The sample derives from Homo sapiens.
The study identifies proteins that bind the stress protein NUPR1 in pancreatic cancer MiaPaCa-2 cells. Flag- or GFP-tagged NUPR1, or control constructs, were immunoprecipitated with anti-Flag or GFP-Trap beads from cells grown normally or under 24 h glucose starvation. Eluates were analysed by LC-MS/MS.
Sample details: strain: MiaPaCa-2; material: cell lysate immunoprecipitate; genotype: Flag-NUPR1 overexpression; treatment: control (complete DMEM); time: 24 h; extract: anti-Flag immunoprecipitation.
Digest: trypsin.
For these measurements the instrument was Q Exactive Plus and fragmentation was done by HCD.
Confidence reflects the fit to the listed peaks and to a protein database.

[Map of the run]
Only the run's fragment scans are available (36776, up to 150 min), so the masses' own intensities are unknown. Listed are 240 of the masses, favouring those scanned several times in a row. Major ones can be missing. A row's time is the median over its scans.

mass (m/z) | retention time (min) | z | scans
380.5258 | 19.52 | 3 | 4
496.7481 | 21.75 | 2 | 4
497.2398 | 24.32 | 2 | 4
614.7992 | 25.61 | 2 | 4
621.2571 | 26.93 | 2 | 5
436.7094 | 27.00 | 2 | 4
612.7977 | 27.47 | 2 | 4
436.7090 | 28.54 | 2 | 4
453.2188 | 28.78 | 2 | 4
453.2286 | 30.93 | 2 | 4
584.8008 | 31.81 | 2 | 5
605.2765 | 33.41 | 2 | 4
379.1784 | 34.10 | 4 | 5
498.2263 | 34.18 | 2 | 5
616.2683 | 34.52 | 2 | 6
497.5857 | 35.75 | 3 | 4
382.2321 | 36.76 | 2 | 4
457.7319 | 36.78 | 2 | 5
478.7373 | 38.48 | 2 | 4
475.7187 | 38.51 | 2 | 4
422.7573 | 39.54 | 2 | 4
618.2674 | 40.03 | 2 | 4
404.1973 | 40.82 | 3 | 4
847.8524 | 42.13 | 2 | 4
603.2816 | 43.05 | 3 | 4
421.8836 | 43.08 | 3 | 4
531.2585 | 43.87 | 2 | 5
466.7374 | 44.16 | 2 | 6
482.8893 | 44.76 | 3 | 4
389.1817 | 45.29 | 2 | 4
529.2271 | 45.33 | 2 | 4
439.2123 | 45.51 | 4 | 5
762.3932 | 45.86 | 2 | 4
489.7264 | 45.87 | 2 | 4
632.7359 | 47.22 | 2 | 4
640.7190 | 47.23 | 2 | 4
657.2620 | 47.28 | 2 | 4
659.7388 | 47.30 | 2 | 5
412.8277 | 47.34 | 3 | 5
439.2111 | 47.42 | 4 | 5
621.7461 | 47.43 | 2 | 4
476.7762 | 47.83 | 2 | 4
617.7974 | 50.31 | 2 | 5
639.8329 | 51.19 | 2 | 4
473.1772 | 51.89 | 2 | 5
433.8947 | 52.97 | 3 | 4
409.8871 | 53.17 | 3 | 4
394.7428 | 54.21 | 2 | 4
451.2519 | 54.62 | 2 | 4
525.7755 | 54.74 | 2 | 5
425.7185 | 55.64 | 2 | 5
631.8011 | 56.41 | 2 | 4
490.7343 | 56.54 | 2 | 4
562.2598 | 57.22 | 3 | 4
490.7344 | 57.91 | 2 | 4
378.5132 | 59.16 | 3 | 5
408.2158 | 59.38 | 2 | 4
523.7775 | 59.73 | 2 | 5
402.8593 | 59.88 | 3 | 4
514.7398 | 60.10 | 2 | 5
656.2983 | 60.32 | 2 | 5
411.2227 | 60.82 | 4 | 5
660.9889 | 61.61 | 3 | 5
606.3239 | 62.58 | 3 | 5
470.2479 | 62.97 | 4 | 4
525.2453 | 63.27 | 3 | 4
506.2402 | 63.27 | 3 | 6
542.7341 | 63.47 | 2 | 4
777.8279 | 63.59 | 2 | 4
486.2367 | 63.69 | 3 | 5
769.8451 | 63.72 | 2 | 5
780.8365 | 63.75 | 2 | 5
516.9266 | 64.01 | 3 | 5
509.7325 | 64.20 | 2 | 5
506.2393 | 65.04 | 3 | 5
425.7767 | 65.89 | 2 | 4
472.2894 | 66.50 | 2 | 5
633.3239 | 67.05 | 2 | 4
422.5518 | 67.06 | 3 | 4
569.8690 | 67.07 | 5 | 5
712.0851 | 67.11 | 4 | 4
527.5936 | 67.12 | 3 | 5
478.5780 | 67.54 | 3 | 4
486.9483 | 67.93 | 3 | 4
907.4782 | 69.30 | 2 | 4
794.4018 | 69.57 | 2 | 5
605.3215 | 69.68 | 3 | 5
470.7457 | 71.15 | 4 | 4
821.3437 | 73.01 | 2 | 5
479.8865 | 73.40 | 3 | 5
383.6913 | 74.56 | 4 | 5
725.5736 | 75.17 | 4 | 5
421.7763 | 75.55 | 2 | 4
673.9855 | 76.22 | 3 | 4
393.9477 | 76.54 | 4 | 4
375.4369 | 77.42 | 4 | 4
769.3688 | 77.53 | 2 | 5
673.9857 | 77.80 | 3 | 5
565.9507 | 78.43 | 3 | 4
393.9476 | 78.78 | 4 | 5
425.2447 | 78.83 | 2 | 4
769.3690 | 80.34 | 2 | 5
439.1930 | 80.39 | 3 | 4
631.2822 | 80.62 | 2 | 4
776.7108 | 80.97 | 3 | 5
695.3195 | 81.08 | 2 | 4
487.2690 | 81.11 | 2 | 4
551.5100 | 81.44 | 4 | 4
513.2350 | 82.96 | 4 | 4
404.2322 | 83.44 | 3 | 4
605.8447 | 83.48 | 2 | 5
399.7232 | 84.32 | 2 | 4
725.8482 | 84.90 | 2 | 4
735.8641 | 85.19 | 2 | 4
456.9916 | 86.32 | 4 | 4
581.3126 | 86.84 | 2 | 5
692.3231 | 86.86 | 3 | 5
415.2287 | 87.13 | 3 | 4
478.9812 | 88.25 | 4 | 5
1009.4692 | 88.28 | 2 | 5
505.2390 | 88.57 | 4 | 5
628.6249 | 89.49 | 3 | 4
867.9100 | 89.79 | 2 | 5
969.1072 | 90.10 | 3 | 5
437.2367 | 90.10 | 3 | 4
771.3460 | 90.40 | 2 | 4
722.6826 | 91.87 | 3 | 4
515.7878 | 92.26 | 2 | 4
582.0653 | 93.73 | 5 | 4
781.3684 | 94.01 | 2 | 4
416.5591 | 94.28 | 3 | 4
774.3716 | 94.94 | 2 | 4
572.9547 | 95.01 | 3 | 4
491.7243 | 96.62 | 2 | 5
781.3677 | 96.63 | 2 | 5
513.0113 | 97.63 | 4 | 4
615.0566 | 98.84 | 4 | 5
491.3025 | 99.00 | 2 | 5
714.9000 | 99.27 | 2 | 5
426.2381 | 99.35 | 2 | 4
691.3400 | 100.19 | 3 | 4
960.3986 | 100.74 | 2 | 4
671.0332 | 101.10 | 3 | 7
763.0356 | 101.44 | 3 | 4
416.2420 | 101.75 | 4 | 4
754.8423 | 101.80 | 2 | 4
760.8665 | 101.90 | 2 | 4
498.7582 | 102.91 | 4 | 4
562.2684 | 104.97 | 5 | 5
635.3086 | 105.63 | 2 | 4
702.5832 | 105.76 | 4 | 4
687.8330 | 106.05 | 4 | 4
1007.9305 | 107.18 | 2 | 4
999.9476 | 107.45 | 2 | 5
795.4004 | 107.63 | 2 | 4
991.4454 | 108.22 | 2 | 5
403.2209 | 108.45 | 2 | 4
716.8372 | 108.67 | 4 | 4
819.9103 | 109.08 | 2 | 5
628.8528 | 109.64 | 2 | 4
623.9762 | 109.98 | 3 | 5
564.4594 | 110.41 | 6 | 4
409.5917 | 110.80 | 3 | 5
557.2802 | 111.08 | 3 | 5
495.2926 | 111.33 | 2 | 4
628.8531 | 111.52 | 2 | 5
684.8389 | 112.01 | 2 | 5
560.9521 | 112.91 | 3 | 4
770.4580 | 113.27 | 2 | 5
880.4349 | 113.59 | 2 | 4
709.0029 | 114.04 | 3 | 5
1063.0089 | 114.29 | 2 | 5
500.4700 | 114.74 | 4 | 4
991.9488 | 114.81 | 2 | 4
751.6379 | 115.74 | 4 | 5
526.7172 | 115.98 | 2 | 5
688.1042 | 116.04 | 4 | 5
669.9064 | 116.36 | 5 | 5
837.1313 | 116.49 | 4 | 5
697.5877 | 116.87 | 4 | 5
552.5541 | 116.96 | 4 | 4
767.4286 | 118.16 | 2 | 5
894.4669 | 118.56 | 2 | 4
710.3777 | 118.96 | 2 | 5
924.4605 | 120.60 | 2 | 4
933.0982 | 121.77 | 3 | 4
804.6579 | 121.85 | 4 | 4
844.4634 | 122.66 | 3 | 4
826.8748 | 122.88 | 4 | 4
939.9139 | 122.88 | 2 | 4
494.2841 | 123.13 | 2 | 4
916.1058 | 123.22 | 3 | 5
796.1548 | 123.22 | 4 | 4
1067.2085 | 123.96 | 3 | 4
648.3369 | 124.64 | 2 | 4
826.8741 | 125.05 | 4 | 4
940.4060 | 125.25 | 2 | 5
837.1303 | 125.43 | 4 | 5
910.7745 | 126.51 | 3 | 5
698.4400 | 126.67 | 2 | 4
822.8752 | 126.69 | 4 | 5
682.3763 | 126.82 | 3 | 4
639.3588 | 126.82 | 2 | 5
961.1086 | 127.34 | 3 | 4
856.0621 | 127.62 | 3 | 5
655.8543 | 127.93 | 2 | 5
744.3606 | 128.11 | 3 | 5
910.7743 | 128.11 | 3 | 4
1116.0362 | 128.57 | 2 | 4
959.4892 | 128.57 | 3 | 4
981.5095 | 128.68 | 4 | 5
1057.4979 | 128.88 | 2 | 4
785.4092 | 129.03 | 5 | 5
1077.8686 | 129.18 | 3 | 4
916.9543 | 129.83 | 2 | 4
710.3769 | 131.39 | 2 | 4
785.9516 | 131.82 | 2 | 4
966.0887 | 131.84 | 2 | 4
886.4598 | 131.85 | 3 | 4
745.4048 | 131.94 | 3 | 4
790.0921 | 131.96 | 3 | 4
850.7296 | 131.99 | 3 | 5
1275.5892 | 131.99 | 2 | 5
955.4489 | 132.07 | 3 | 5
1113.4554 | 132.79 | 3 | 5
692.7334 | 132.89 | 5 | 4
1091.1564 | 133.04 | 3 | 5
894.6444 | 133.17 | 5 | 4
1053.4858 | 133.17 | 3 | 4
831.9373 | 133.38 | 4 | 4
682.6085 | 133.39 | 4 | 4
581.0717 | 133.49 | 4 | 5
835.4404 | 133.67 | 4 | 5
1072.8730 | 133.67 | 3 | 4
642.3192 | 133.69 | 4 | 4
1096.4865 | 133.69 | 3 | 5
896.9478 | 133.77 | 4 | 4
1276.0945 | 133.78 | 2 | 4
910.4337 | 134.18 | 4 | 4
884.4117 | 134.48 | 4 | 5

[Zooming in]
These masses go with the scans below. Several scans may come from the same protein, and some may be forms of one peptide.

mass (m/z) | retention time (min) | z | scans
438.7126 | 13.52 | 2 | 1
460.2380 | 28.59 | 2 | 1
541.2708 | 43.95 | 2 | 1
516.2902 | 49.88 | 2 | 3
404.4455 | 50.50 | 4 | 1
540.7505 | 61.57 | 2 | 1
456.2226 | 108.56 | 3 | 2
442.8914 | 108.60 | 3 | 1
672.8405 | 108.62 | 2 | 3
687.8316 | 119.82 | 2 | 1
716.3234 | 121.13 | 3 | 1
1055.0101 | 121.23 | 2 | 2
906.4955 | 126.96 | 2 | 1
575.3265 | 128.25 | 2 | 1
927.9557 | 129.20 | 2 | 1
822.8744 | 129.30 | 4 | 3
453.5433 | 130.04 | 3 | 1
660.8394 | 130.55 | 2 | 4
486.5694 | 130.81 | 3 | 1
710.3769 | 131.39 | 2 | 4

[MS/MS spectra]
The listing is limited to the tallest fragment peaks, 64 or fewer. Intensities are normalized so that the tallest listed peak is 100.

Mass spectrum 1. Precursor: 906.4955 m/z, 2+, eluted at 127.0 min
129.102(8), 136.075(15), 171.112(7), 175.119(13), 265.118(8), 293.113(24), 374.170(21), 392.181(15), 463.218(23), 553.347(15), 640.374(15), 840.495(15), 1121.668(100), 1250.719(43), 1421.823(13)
Peptide matches:
- EYVAVEPLATVSPPLAR (very high, 99%)
Protein: Phospholipase D2 (PLD2, O14939)
Ions assigned:
- y1, 175.119
- y5, 553.347
- y6, 640.374
- y8, 840.495
- y11, 1121.668
- y12, 1250.719
- b2, 293.113
- b3, 392.181
- b4, 463.218
- b3-H2O, 374.170
- a2, 265.118
- internal-VA, 171.112
- immonium Y, 136.075

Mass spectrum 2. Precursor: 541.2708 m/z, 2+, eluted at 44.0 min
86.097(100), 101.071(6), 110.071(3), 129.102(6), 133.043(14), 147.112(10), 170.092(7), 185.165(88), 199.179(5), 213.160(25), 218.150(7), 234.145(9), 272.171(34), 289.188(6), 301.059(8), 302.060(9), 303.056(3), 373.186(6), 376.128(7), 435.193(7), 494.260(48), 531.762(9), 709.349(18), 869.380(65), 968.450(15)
Peptide matches:
- IVC[Carbamidomethyl]SQPYSK (very high, 99%)
Protein: DNA repair protein XRCC1 (XRCC1, P18887)
Ions assigned:
- y1, 147.112
- y2, 234.145
- y4, 494.260
- y6, 709.349
- y7, 869.380
- y7++, 435.193
- y8, 968.450
- b2, 213.160
- b3, 373.186
- y1-H2O, 129.102
- a2, 185.165
- internal-C[Carbamidomethyl]SQ, 376.128
- immonium L/I, 86.097
- immonium Q, 101.071
- immonium C(cam), 133.043

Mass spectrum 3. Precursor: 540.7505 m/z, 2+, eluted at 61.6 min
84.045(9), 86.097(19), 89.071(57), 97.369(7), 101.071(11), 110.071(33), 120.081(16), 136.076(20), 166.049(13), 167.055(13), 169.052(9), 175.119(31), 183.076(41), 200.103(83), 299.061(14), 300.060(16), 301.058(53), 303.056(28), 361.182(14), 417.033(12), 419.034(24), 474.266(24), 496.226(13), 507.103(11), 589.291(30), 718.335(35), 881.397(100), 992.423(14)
Peptide matches:
- AQYEDIAN[Deamidated]R (high, 95%)
Protein: Keratin, type II cytoskeletal 8 (KRT8, P05787) (or a close relative)
Ions assigned:
- y1, 175.119
- y3, 361.182
- y4, 474.266
- y5, 589.291
- y6, 718.335
- y7, 881.397
- b2, 200.103
- y8-NH3, 992.423
- y8-H2O++, 496.226
- b2-NH3, 183.076
- immonium E-H2O, 84.045
- immonium L/I, 86.097
- immonium Q, 101.071
- immonium Y, 136.076

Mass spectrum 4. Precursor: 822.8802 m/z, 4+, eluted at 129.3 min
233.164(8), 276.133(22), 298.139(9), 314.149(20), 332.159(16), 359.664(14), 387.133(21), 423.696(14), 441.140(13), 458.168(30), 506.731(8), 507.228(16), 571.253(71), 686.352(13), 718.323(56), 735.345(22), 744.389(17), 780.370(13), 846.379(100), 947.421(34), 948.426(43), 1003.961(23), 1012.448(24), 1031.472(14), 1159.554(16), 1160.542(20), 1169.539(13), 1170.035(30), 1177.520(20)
Peptide matches:
- C[Carbamidomethyl]PEALFQPC[Carbamidomethyl]FLGM[Oxidation]ESC[Carbamidomethyl]GIHKTTFN[Deamidated]SIVK (low, 45%)
- C[Carbamidomethyl]PEALFQPC[Carbamidomethyl]FLGM[Oxidation]ESC[Carbamidomethyl]GIHKTTFNSIVK selected as M+1 (very low, 10%)
Deamidation and a 13C precursor both add about 1 Da.
Protein: Putative beta-actin-like protein 3 (POTEKP, Q9BYX7), if the peptide is right
Ions assigned (best match):
- b3, 387.133
- b4, 458.168
- b5, 571.253
- b6, 718.323
- b7, 846.379
- y13-H2O++, 744.389
- internal-FQ, 276.133
- internal-PEA, 298.139
- internal-PEALFQ, 686.352

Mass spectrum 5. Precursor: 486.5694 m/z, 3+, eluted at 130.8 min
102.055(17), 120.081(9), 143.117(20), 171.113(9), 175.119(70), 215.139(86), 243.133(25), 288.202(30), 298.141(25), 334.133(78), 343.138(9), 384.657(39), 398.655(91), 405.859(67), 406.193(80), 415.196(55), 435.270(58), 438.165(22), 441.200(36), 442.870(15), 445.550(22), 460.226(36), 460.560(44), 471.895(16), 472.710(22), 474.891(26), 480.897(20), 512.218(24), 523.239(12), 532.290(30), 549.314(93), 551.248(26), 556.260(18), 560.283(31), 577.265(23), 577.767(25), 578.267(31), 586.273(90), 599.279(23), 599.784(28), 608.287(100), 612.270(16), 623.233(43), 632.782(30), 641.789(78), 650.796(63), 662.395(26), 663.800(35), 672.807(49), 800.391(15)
Peptide matches:
- LEGLTDEINFLR plus a calcium ion in place of two protons (+37.947 Da), site not determined (high, 90%)
Protein: Keratin, type II cytoskeletal 8 (KRT8, P05787) (or a close relative)
Ions assigned:
- y1, 175.119
- y2, 288.202
- y3, 435.270
- y4, 549.314
- y5, 662.395
- y6++, 415.196
- y7++, 472.710
- y8++, 523.239
- y10++, 608.287
- y10+++, 405.859
- y11++, 672.807
- b2, 243.133
- y4-NH3, 532.290
- y6-H2O++, 406.193
- y10-H2O++, 599.279
- y11-H2O++, 663.800
- a2, 215.139
- prec-NH3+++, 480.897
- internal-GL-CO, 143.117
- internal-GL, 171.113
- immonium E, 102.055
- immonium F, 120.081
- y10-H2O++ isotope, 599.784

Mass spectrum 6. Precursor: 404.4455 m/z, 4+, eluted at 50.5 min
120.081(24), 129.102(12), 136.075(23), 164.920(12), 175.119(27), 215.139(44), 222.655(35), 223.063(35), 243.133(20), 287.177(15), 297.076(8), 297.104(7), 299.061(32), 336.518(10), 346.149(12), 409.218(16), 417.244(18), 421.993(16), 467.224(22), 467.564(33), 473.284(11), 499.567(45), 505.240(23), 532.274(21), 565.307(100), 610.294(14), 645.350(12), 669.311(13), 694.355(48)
Peptide matches: no reliable match

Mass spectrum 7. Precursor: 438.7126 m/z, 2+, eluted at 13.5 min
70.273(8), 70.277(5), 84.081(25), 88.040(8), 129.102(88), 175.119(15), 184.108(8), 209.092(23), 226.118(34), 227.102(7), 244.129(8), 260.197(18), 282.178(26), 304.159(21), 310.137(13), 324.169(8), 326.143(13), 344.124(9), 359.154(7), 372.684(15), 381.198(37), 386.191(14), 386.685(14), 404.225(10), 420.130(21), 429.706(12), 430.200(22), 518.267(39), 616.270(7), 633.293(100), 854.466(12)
Peptide matches:
- DKDNTQR (very high, 98%)
Protein: Plectin (PLEC, Q15149)
Ions assigned:
- y1, 175.119
- y3, 404.225
- y4, 518.267
- y5, 633.293
- y6++, 381.198
- b2, 244.129
- b3, 359.154
- y5-NH3, 616.270
- y6-NH3++, 372.684
- b2-H2O, 226.118
- b2-NH3, 227.102
- a1, 88.040
- prec-H2O++, 429.706
- prec-NH3++, 430.200
- immonium K-NH3, 84.081

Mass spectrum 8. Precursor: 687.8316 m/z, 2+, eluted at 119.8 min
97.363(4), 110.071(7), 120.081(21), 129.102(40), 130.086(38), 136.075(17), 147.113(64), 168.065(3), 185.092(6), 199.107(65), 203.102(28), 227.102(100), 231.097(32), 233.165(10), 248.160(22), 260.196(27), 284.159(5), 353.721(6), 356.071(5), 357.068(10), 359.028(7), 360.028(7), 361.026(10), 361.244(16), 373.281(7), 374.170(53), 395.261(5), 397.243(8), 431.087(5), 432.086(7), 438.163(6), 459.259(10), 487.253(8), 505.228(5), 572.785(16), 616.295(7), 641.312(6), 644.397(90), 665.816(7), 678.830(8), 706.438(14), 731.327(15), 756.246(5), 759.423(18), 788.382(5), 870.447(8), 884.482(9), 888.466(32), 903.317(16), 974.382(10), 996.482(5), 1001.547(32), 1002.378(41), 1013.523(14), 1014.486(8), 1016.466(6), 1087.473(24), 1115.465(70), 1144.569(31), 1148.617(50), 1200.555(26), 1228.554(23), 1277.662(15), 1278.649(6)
Peptide matches:
- TEMENEFVLIK + a sodium ion in place of a proton (+21.982 Da) (site open) (high, 90%)
Protein: Keratin, type II cytoskeletal 8 (KRT8, P05787) (or a close relative)
Ions assigned:
- y1, 147.113
- y2, 260.196
- y3, 373.281
- y7, 884.482
- y8, 1013.523
- y9, 1144.569
- y9++, 572.785
- b2, 231.097
- b6, 756.246
- b7, 903.317
- b8, 1002.378
- b9, 1115.465
- b10, 1228.554
- y1-H2O, 129.102
- y1-NH3, 130.086
- a2, 203.102
- a8, 974.382
- a9, 1087.473
- a10, 1200.555
- prec-H2O++, 678.830
- immonium F, 120.081

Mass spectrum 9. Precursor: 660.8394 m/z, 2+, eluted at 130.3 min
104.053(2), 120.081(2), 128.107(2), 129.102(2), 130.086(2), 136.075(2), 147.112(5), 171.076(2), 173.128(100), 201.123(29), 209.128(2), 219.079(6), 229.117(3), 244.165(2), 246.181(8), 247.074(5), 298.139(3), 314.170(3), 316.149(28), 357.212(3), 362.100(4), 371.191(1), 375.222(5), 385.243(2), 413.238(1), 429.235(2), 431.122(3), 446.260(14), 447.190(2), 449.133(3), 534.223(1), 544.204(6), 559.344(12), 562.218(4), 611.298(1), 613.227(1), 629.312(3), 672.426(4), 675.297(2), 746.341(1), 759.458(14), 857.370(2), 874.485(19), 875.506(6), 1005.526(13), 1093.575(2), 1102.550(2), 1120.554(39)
Peptide matches:
- SLDMDSIIAEVK (very high, 99%)
Protein: Keratin, type II cytoskeletal 8 (KRT8, P05787) (or a close relative)
Ions assigned:
- y1, 147.112
- y2, 246.181
- y3, 375.222
- y4, 446.260
- y5, 559.344
- y6, 672.426
- y7, 759.458
- y8, 874.485
- y9, 1005.526
- y10, 1120.554
- b2, 201.123
- b3, 316.149
- b4, 447.190
- b5, 562.218
- y1-H2O, 129.102
- y1-NH3, 130.086
- y3-H2O, 357.212
- y4-NH3, 429.235
- y10-H2O, 1102.550
- b3-H2O, 298.139
- b5-H2O, 544.204
- a2, 173.128
- a5, 534.223
- internal-DM-CO, 219.079
- internal-LD, 229.117
- internal-DM, 247.074
- internal-IAE, 314.170
- internal-DMD, 362.100
- internal-SIIA, 385.243
- internal-IAEV, 413.238
- internal-DMDS, 449.133
- immonium M, 104.053

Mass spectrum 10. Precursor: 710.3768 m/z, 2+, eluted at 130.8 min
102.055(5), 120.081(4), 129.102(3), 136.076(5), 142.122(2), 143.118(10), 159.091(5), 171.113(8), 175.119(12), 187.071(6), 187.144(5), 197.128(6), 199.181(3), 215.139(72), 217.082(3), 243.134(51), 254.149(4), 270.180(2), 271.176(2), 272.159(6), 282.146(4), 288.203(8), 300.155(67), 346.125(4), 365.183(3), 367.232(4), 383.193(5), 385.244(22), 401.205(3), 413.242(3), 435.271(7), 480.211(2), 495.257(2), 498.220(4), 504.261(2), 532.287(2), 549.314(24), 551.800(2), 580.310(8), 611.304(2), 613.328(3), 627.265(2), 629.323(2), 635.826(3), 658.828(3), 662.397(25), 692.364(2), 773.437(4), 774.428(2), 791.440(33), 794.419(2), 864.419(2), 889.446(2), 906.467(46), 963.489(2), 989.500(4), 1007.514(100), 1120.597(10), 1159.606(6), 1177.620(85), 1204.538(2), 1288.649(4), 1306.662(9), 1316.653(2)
Relative to scan 5, the neutral mass is about 37.95 Da lighter. Shared peaks include scan 5's b2, y1, y2, y3, y4 and y5. Shifted by that mass, divided by the ion's charge: scan 5's y8++ to 504.261.
Peptide matches:
- LEGLTDEINFLR (very high, 99%)
Protein: Keratin, type II cytoskeletal 8 (KRT8, P05787) (or a close relative)
Ions assigned:
- y1, 175.119
- y2, 288.203
- y3, 435.271
- y4, 549.314
- y5, 662.397
- y6, 791.440
- y7, 906.467
- y8, 1007.514
- y8++, 504.261
- y9, 1120.597
- y10, 1177.620
- y11, 1306.662
- b2, 243.134
- b3, 300.155
- b4, 413.242
- y2-NH3, 271.176
- y4-NH3, 532.287
- y6-H2O, 773.437
- y7-NH3, 889.446
- y8-H2O, 989.500
- y8-H2O++, 495.257
- y9-H2O++, 551.800
- y10-H2O, 1159.606
- y10-H2O++, 580.310
- y11-H2O, 1288.649
- b3-H2O, 282.146
- b6-H2O, 611.304
- a2, 215.139
- a3, 272.159
- a4, 385.244
- internal-GL-CO, 143.118
- internal-GL, 171.113
- internal-EG, 187.071
- internal-TD, 217.082
- internal-TDE, 346.125
- internal-EGLT, 401.205
- immonium E, 102.055
- immonium F, 120.081

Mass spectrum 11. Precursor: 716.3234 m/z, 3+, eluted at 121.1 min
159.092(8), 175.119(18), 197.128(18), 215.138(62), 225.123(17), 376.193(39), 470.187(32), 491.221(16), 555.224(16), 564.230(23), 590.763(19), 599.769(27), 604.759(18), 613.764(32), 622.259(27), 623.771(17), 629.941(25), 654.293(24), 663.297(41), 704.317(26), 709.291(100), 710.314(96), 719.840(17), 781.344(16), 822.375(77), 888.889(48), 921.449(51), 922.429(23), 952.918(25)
Peptide matches:
- ELQSQISDTSVVLSMDNSR and a calcium ion in place of two protons (+37.947 Da), position not fixed by the fragments (high, 90%)
Protein: Keratin, type II cytoskeletal 8 (KRT8, P05787) (or a close relative)
Ions assigned:
- y1, 175.119
- y3, 376.193
- y4, 491.221
- y5, 622.259
- y6, 709.291
- y7, 822.375
- y8, 921.449
- y14++, 781.344
- y16++, 888.889
- y17++, 952.918
- b2-H2O, 225.123
- a2, 215.138
- prec-H2O+++, 710.314

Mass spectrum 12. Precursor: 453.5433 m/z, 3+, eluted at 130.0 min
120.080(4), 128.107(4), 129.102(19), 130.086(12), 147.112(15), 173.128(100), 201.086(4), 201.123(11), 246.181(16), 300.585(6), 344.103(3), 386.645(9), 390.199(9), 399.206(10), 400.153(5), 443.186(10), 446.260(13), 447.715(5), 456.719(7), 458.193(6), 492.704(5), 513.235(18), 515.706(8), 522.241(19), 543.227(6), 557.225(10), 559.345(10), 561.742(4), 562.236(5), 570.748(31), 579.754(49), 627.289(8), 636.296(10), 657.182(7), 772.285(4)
Against scan 9, this peptide measures about 37.94 Da heavier. The peaks in common include that scan's b2, y1, y2, y4 and y5.
Peptide matches:
- SLDMDSIIAEVK with a calcium ion in place of two protons (+37.947 Da); the site is not settled (high, 90%)
Protein: Keratin, type II cytoskeletal 8 (KRT8, P05787) (or a close relative)
Ions assigned:
- y1, 147.112
- y2, 246.181
- y4, 446.260
- y5, 559.345
- y8++, 456.719
- y9++, 522.241
- y10++, 579.754
- y11++, 636.296
- b2, 201.123
- y1-H2O, 129.102
- y1-NH3, 130.086
- y8-H2O++, 447.715
- y9-H2O++, 513.235
- y10-H2O++, 570.748
- y11-H2O++, 627.289
- a2, 173.128
- internal-AE, 201.086

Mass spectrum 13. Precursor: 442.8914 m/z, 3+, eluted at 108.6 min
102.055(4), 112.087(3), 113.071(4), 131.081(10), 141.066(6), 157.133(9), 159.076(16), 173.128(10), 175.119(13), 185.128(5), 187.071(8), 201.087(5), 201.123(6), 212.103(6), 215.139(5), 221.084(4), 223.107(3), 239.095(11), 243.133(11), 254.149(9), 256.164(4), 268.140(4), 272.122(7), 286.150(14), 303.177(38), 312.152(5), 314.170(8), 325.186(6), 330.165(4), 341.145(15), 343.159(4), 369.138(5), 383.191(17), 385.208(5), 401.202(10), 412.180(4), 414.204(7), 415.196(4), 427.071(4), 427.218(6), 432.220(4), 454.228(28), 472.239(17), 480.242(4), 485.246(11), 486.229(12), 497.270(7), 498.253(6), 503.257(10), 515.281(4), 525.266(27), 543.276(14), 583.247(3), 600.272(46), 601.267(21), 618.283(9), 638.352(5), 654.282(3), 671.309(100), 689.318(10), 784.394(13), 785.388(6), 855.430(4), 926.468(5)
Peptide matches: no reliable match

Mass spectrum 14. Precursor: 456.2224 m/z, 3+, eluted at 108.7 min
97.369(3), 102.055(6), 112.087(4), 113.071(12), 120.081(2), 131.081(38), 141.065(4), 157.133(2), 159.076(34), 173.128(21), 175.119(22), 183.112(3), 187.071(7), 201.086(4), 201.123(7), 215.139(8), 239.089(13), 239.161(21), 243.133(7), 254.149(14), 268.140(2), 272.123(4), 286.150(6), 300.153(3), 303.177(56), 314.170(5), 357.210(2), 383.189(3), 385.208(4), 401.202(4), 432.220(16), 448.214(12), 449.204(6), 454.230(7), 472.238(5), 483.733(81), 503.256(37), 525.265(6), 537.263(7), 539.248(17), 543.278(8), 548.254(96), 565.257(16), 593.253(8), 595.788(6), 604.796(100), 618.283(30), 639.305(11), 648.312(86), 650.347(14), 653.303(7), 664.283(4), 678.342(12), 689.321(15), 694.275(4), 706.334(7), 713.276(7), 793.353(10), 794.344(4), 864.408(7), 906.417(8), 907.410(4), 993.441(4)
Peptide matches: none found

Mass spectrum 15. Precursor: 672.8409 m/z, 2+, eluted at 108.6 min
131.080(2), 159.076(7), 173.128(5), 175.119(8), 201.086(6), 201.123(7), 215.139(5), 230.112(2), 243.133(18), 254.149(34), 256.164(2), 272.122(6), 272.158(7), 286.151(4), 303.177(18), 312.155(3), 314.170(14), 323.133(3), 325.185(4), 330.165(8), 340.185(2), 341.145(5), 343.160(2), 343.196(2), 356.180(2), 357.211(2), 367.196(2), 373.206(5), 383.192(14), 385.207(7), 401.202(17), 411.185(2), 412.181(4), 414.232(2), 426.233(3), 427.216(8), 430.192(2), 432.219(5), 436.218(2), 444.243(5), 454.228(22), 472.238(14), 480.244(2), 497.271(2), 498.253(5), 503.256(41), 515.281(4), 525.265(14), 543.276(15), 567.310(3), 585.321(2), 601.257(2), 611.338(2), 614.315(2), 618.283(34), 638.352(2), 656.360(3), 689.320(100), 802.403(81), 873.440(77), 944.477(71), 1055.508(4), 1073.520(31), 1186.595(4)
Peptide matches:
- ASLEAAIADAEQR (very high, 99%)
Protein: Keratin, type II cytoskeletal 8 (KRT8, P05787) (or a close relative)
Ions assigned:
- y1, 175.119
- y2, 303.177
- y3, 432.219
- y4, 503.256
- y5, 618.283
- y6, 689.320
- y7, 802.403
- y8, 873.440
- y9, 944.477
- y10, 1073.520
- y11, 1186.595
- b2, 159.076
- b3, 272.158
- b4, 401.202
- b5, 472.238
- b6, 543.276
- b7, 656.360
- y2-NH3, 286.151
- y5-NH3, 601.257
- y10-H2O, 1055.508
- b3-H2O, 254.149
- b4-H2O, 383.192
- b5-H2O, 454.228
- b6-H2O, 525.265
- b7-H2O, 638.352
- a2, 131.080
- a4, 373.206
- a5, 444.243
- a6, 515.281
- internal-SL-CO, 173.128
- internal-EA, 201.086
- internal-SL, 201.123
- internal-LE-CO, 215.139
- internal-LE, 243.133
- internal-AAI, 256.164
- internal-EAA, 272.122
- internal-SLE-H2O, 312.155
- internal-LEA, 314.170
- internal-SLE, 330.165
- internal-LEAA, 385.207

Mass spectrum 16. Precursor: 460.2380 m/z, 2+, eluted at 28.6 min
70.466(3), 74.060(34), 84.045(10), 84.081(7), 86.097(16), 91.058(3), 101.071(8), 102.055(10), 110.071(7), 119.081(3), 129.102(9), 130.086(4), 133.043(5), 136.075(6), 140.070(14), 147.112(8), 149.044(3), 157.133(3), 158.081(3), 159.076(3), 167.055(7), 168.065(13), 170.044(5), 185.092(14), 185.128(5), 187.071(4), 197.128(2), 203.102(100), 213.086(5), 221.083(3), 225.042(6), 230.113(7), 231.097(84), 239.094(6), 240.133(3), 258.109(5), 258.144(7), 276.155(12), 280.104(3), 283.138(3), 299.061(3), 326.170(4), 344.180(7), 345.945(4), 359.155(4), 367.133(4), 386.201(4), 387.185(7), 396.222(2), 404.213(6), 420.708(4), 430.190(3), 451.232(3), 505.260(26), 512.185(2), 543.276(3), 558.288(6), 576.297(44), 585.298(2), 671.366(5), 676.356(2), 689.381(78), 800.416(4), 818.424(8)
Peptide matches:
- TELATQEK (very high, 99%)
Protein: Plectin (PLEC, Q15149)
Ions assigned:
- y1, 147.112
- y2, 276.155
- y3, 404.213
- y4, 505.260
- y5, 576.297
- y6, 689.381
- y7, 818.424
- b2, 231.097
- b3, 344.180
- y1-H2O, 129.102
- y1-NH3, 130.086
- y2-H2O, 258.144
- y3-H2O, 386.201
- y3-NH3, 387.185
- y5-H2O, 558.288
- y6-H2O, 671.366
- y7-H2O, 800.416
- b2-H2O, 213.086
- b3-H2O, 326.170
- a1, 74.060
- a2, 203.102
- prec-H2O++, 451.232
- internal-LA-CO, 157.133
- internal-LA, 185.128
- internal-TQ, 230.113
- internal-QE, 258.109
- internal-TQE, 359.155
- internal-ATQE, 430.190
- immonium E-H2O, 84.045
- immonium K-NH3, 84.081
- immonium L/I, 86.097
- immonium Q, 101.071
- immonium E, 102.055

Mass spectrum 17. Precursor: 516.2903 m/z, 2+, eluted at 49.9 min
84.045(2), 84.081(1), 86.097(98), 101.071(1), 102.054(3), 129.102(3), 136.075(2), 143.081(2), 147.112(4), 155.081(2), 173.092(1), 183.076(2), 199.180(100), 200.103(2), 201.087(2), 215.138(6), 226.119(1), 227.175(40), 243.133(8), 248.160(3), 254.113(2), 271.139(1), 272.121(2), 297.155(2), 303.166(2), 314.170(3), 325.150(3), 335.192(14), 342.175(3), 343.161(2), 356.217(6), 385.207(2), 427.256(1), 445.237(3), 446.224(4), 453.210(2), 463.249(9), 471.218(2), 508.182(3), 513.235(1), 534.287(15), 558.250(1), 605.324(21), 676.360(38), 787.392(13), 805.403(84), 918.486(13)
Peptide matches:
- LLEAAAQSTK (very high, 99%)
Protein: Plectin (PLEC, Q15149)
Ions assigned:
- y1, 147.112
- y2, 248.160
- y3, 335.192
- y4, 463.249
- y5, 534.287
- y6, 605.324
- y6++, 303.166
- y7, 676.360
- y8, 805.403
- y9, 918.486
- b2, 227.175
- b3, 356.217
- b4, 427.256
- y1-H2O, 129.102
- y4-H2O, 445.237
- y4-NH3, 446.224
- y8-H2O, 787.392
- a2, 199.180
- internal-AA, 143.081
- internal-EA-CO, 173.092
- internal-EA-H2O, 183.076
- internal-AQ, 200.103
- internal-EA, 201.087
- internal-LE-CO, 215.138
- internal-LE, 243.133
- internal-EAA-H2O, 254.113
- internal-AAQ, 271.139
- internal-EAA, 272.121
- internal-LEA, 314.170
- internal-AAAQ, 342.175
- internal-EAAA, 343.161
- internal-LEAA, 385.207
- immonium E-H2O, 84.045
- immonium K-NH3, 84.081
- immonium L/I, 86.097
- immonium Q, 101.071
- immonium E, 102.054

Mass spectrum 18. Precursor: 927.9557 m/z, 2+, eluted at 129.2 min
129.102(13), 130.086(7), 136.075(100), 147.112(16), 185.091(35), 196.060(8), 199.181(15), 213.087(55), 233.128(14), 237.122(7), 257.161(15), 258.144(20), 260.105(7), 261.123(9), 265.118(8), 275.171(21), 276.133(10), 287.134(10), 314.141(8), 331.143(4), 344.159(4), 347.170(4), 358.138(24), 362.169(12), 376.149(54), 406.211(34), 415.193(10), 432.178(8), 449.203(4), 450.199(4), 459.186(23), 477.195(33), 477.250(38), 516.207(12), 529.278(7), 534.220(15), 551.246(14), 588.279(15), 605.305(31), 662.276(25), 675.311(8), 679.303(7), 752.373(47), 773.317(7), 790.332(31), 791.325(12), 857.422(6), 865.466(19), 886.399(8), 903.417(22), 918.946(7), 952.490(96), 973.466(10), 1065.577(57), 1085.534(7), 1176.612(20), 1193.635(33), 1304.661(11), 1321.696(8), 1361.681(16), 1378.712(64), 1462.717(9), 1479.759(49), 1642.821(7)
Peptide matches:
- DPYTGQQISLFQAMQK (very high, 99%)
Protein: Plectin (PLEC, Q15149) (or a close relative)
Ions assigned:
- y1, 147.112
- y2, 275.171
- y3, 406.211
- y4, 477.250
- y5, 605.305
- y6, 752.373
- y7, 865.466
- y8, 952.490
- y9, 1065.577
- y10, 1193.635
- y11, 1321.696
- y12, 1378.712
- y13, 1479.759
- y14, 1642.821
- b2, 213.087
- b3, 376.149
- b4, 477.195
- b5, 534.220
- b6, 662.276
- b7, 790.332
- b8, 903.417
- y1-H2O, 129.102
- y1-NH3, 130.086
- y2-H2O, 257.161
- y2-NH3, 258.144
- y5-NH3, 588.279
- y10-NH3, 1176.612
- y11-NH3, 1304.661
- y12-NH3, 1361.681
- y13-NH3, 1462.717
- b3-H2O, 358.138
- b4-H2O, 459.186
- b5-H2O, 516.207
- b7-NH3, 773.317
- b8-NH3, 886.399
- b10-H2O, 1085.534
- a2, 185.091
- a4, 449.203
- prec-H2O++, 918.946
- internal-PY-CO, 233.128
- internal-YT-CO, 237.122
- internal-MQ, 260.105
- internal-PY, 261.123
- internal-YT, 265.118
- internal-FQ, 276.133
- internal-TGQ, 287.134
- internal-QAM, 331.143
- internal-PYT-H2O, 344.159
- internal-FQA, 347.170
- internal-PYT, 362.169
- internal-TGQQ, 415.193
- internal-YTGQ, 450.199
- internal-PYTGQQ, 675.311
- immonium Y, 136.075

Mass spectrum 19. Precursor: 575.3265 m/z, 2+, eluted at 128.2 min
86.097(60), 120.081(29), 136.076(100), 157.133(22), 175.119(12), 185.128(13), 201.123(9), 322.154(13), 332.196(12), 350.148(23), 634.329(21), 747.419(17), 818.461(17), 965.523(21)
Peptide matches:
- ALFAISC[Carbamidomethyl]LVR (very high, 99%)
Protein: Hsp70-binding protein 1 (HSPBP1, Q9NZL4)
Ions assigned:
- y1, 175.119
- y5, 634.329
- y6, 747.419
- y7, 818.461
- y8, 965.523
- b2, 185.128
- b3, 332.196
- a2, 157.133
- internal-IS, 201.123
- immonium L/I, 86.097
- immonium F, 120.081

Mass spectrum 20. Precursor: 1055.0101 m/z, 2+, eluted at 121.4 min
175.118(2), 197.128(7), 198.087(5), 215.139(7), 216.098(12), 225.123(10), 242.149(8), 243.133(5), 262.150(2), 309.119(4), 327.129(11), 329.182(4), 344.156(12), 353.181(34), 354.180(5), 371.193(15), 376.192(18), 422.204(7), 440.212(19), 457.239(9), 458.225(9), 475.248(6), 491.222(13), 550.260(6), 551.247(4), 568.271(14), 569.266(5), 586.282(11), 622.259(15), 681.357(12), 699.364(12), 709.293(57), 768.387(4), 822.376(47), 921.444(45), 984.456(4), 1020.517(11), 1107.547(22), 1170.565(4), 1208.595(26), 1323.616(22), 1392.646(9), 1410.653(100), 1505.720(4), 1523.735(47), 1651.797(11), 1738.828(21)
Relative to scan 11, the neutral mass is about 37.94 Da lighter. Recurring here: scan 11's y1, y3, y4, y5, y6, y7 and y8.
Peptide matches:
- ELQSQISDTSVVLSMDNSR (very high, 99%)
Protein: Keratin, type II cytoskeletal 8 (KRT8, P05787) (or a close relative)
Ions assigned:
- y1, 175.118
- y2, 262.150
- y3, 376.192
- y4, 491.222
- y5, 622.259
- y6, 709.293
- y7, 822.376
- y8, 921.444
- y9, 1020.517
- y10, 1107.547
- y11, 1208.595
- y12, 1323.616
- y13, 1410.653
- y14, 1523.735
- y15, 1651.797
- y16, 1738.828
- b2, 243.133
- b3, 371.193
- b4, 458.225
- b5, 586.282
- b6, 699.364
- y13-H2O, 1392.646
- y14-H2O, 1505.720
- b2-H2O, 225.123
- b3-H2O, 353.181
- b4-H2O, 440.212
- b5-H2O, 568.271
- b6-H2O, 681.357
- b7-H2O, 768.387
- b9-H2O, 984.456
- b11-H2O, 1170.565
- a2, 215.139
- internal-QS-H2O, 198.087
- internal-QS, 216.098
- internal-LQ, 242.149
- internal-LQS, 329.182
- internal-QSQ, 344.156
- internal-LQSQ, 457.239

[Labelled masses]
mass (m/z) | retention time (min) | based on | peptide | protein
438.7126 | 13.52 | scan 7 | DKDNTQR | PLEC
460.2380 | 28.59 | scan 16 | TELATQEK | PLEC
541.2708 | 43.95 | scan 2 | IVC[Carbamidomethyl]SQPYSK | XRCC1
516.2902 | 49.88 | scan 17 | LLEAAAQSTK | PLEC
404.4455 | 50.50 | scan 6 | unassigned | -
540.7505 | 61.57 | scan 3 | AQYEDIAN[Deamidated]R | KRT8 (or a close relative)
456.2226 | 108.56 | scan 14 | unassigned | -
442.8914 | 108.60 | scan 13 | unassigned | -
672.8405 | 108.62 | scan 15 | ASLEAAIADAEQR | KRT8 (or a close relative)
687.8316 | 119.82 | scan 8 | TEMENEFVLIK + a sodium ion in place of a proton (+21.982 Da) (site open) | KRT8 (or a close relative)
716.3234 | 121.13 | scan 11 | ELQSQISDTSVVLSMDNSR with a calcium ion in place of two protons (+37.947 Da) (unlocalised) | KRT8 (or a close relative)
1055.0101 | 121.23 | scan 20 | ELQSQISDTSVVLSMDNSR | KRT8 (or a close relative)
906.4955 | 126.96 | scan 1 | EYVAVEPLATVSPPLAR | PLD2
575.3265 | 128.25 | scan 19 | ALFAISC[Carbamidomethyl]LVR | HSPBP1
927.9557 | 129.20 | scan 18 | DPYTGQQISLFQAMQK | PLEC (or a close relative)
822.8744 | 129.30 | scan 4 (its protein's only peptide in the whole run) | C[Carbamidomethyl]PEALFQPC[Carbamidomethyl]FLGM[Oxidation]ESC[Carbamidomethyl]GIHKTTFN[Deamidated]SIVK (only a guess) | POTEKP, if the peptide is right (rests on one peptide)
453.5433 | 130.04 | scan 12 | SLDMDSIIAEVK with a calcium ion in place of two protons (+37.947 Da) (unlocalised) | KRT8 (or a close relative)
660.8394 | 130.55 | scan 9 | SLDMDSIIAEVK | KRT8 (or a close relative)
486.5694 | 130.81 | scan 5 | LEGLTDEINFLR, carrying a calcium ion in place of two protons (+37.947 Da) at an undetermined site | KRT8 (or a close relative)
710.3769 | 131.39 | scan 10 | LEGLTDEINFLR | KRT8 (or a close relative)

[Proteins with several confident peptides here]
- Scans 3, 5, 8, 9, 10, 11, 12, 15 and 20: 6 peptides of Keratin, type II cytoskeletal 8 (KRT8, P05787). These scans cover residues 187-197, 214-225, 234-273 and 329-341 of its 483 residues. 2 of the peptides could also come from a close relative.
- Scans 7, 16, 17 and 18: 4 peptides of Plectin (PLEC, Q15149). These scans cover residues 2395-2401, 2557-2564, 2916-2931 and 4600-4609 of its 4684 residues. 1 of the peptides could also come from a close relative.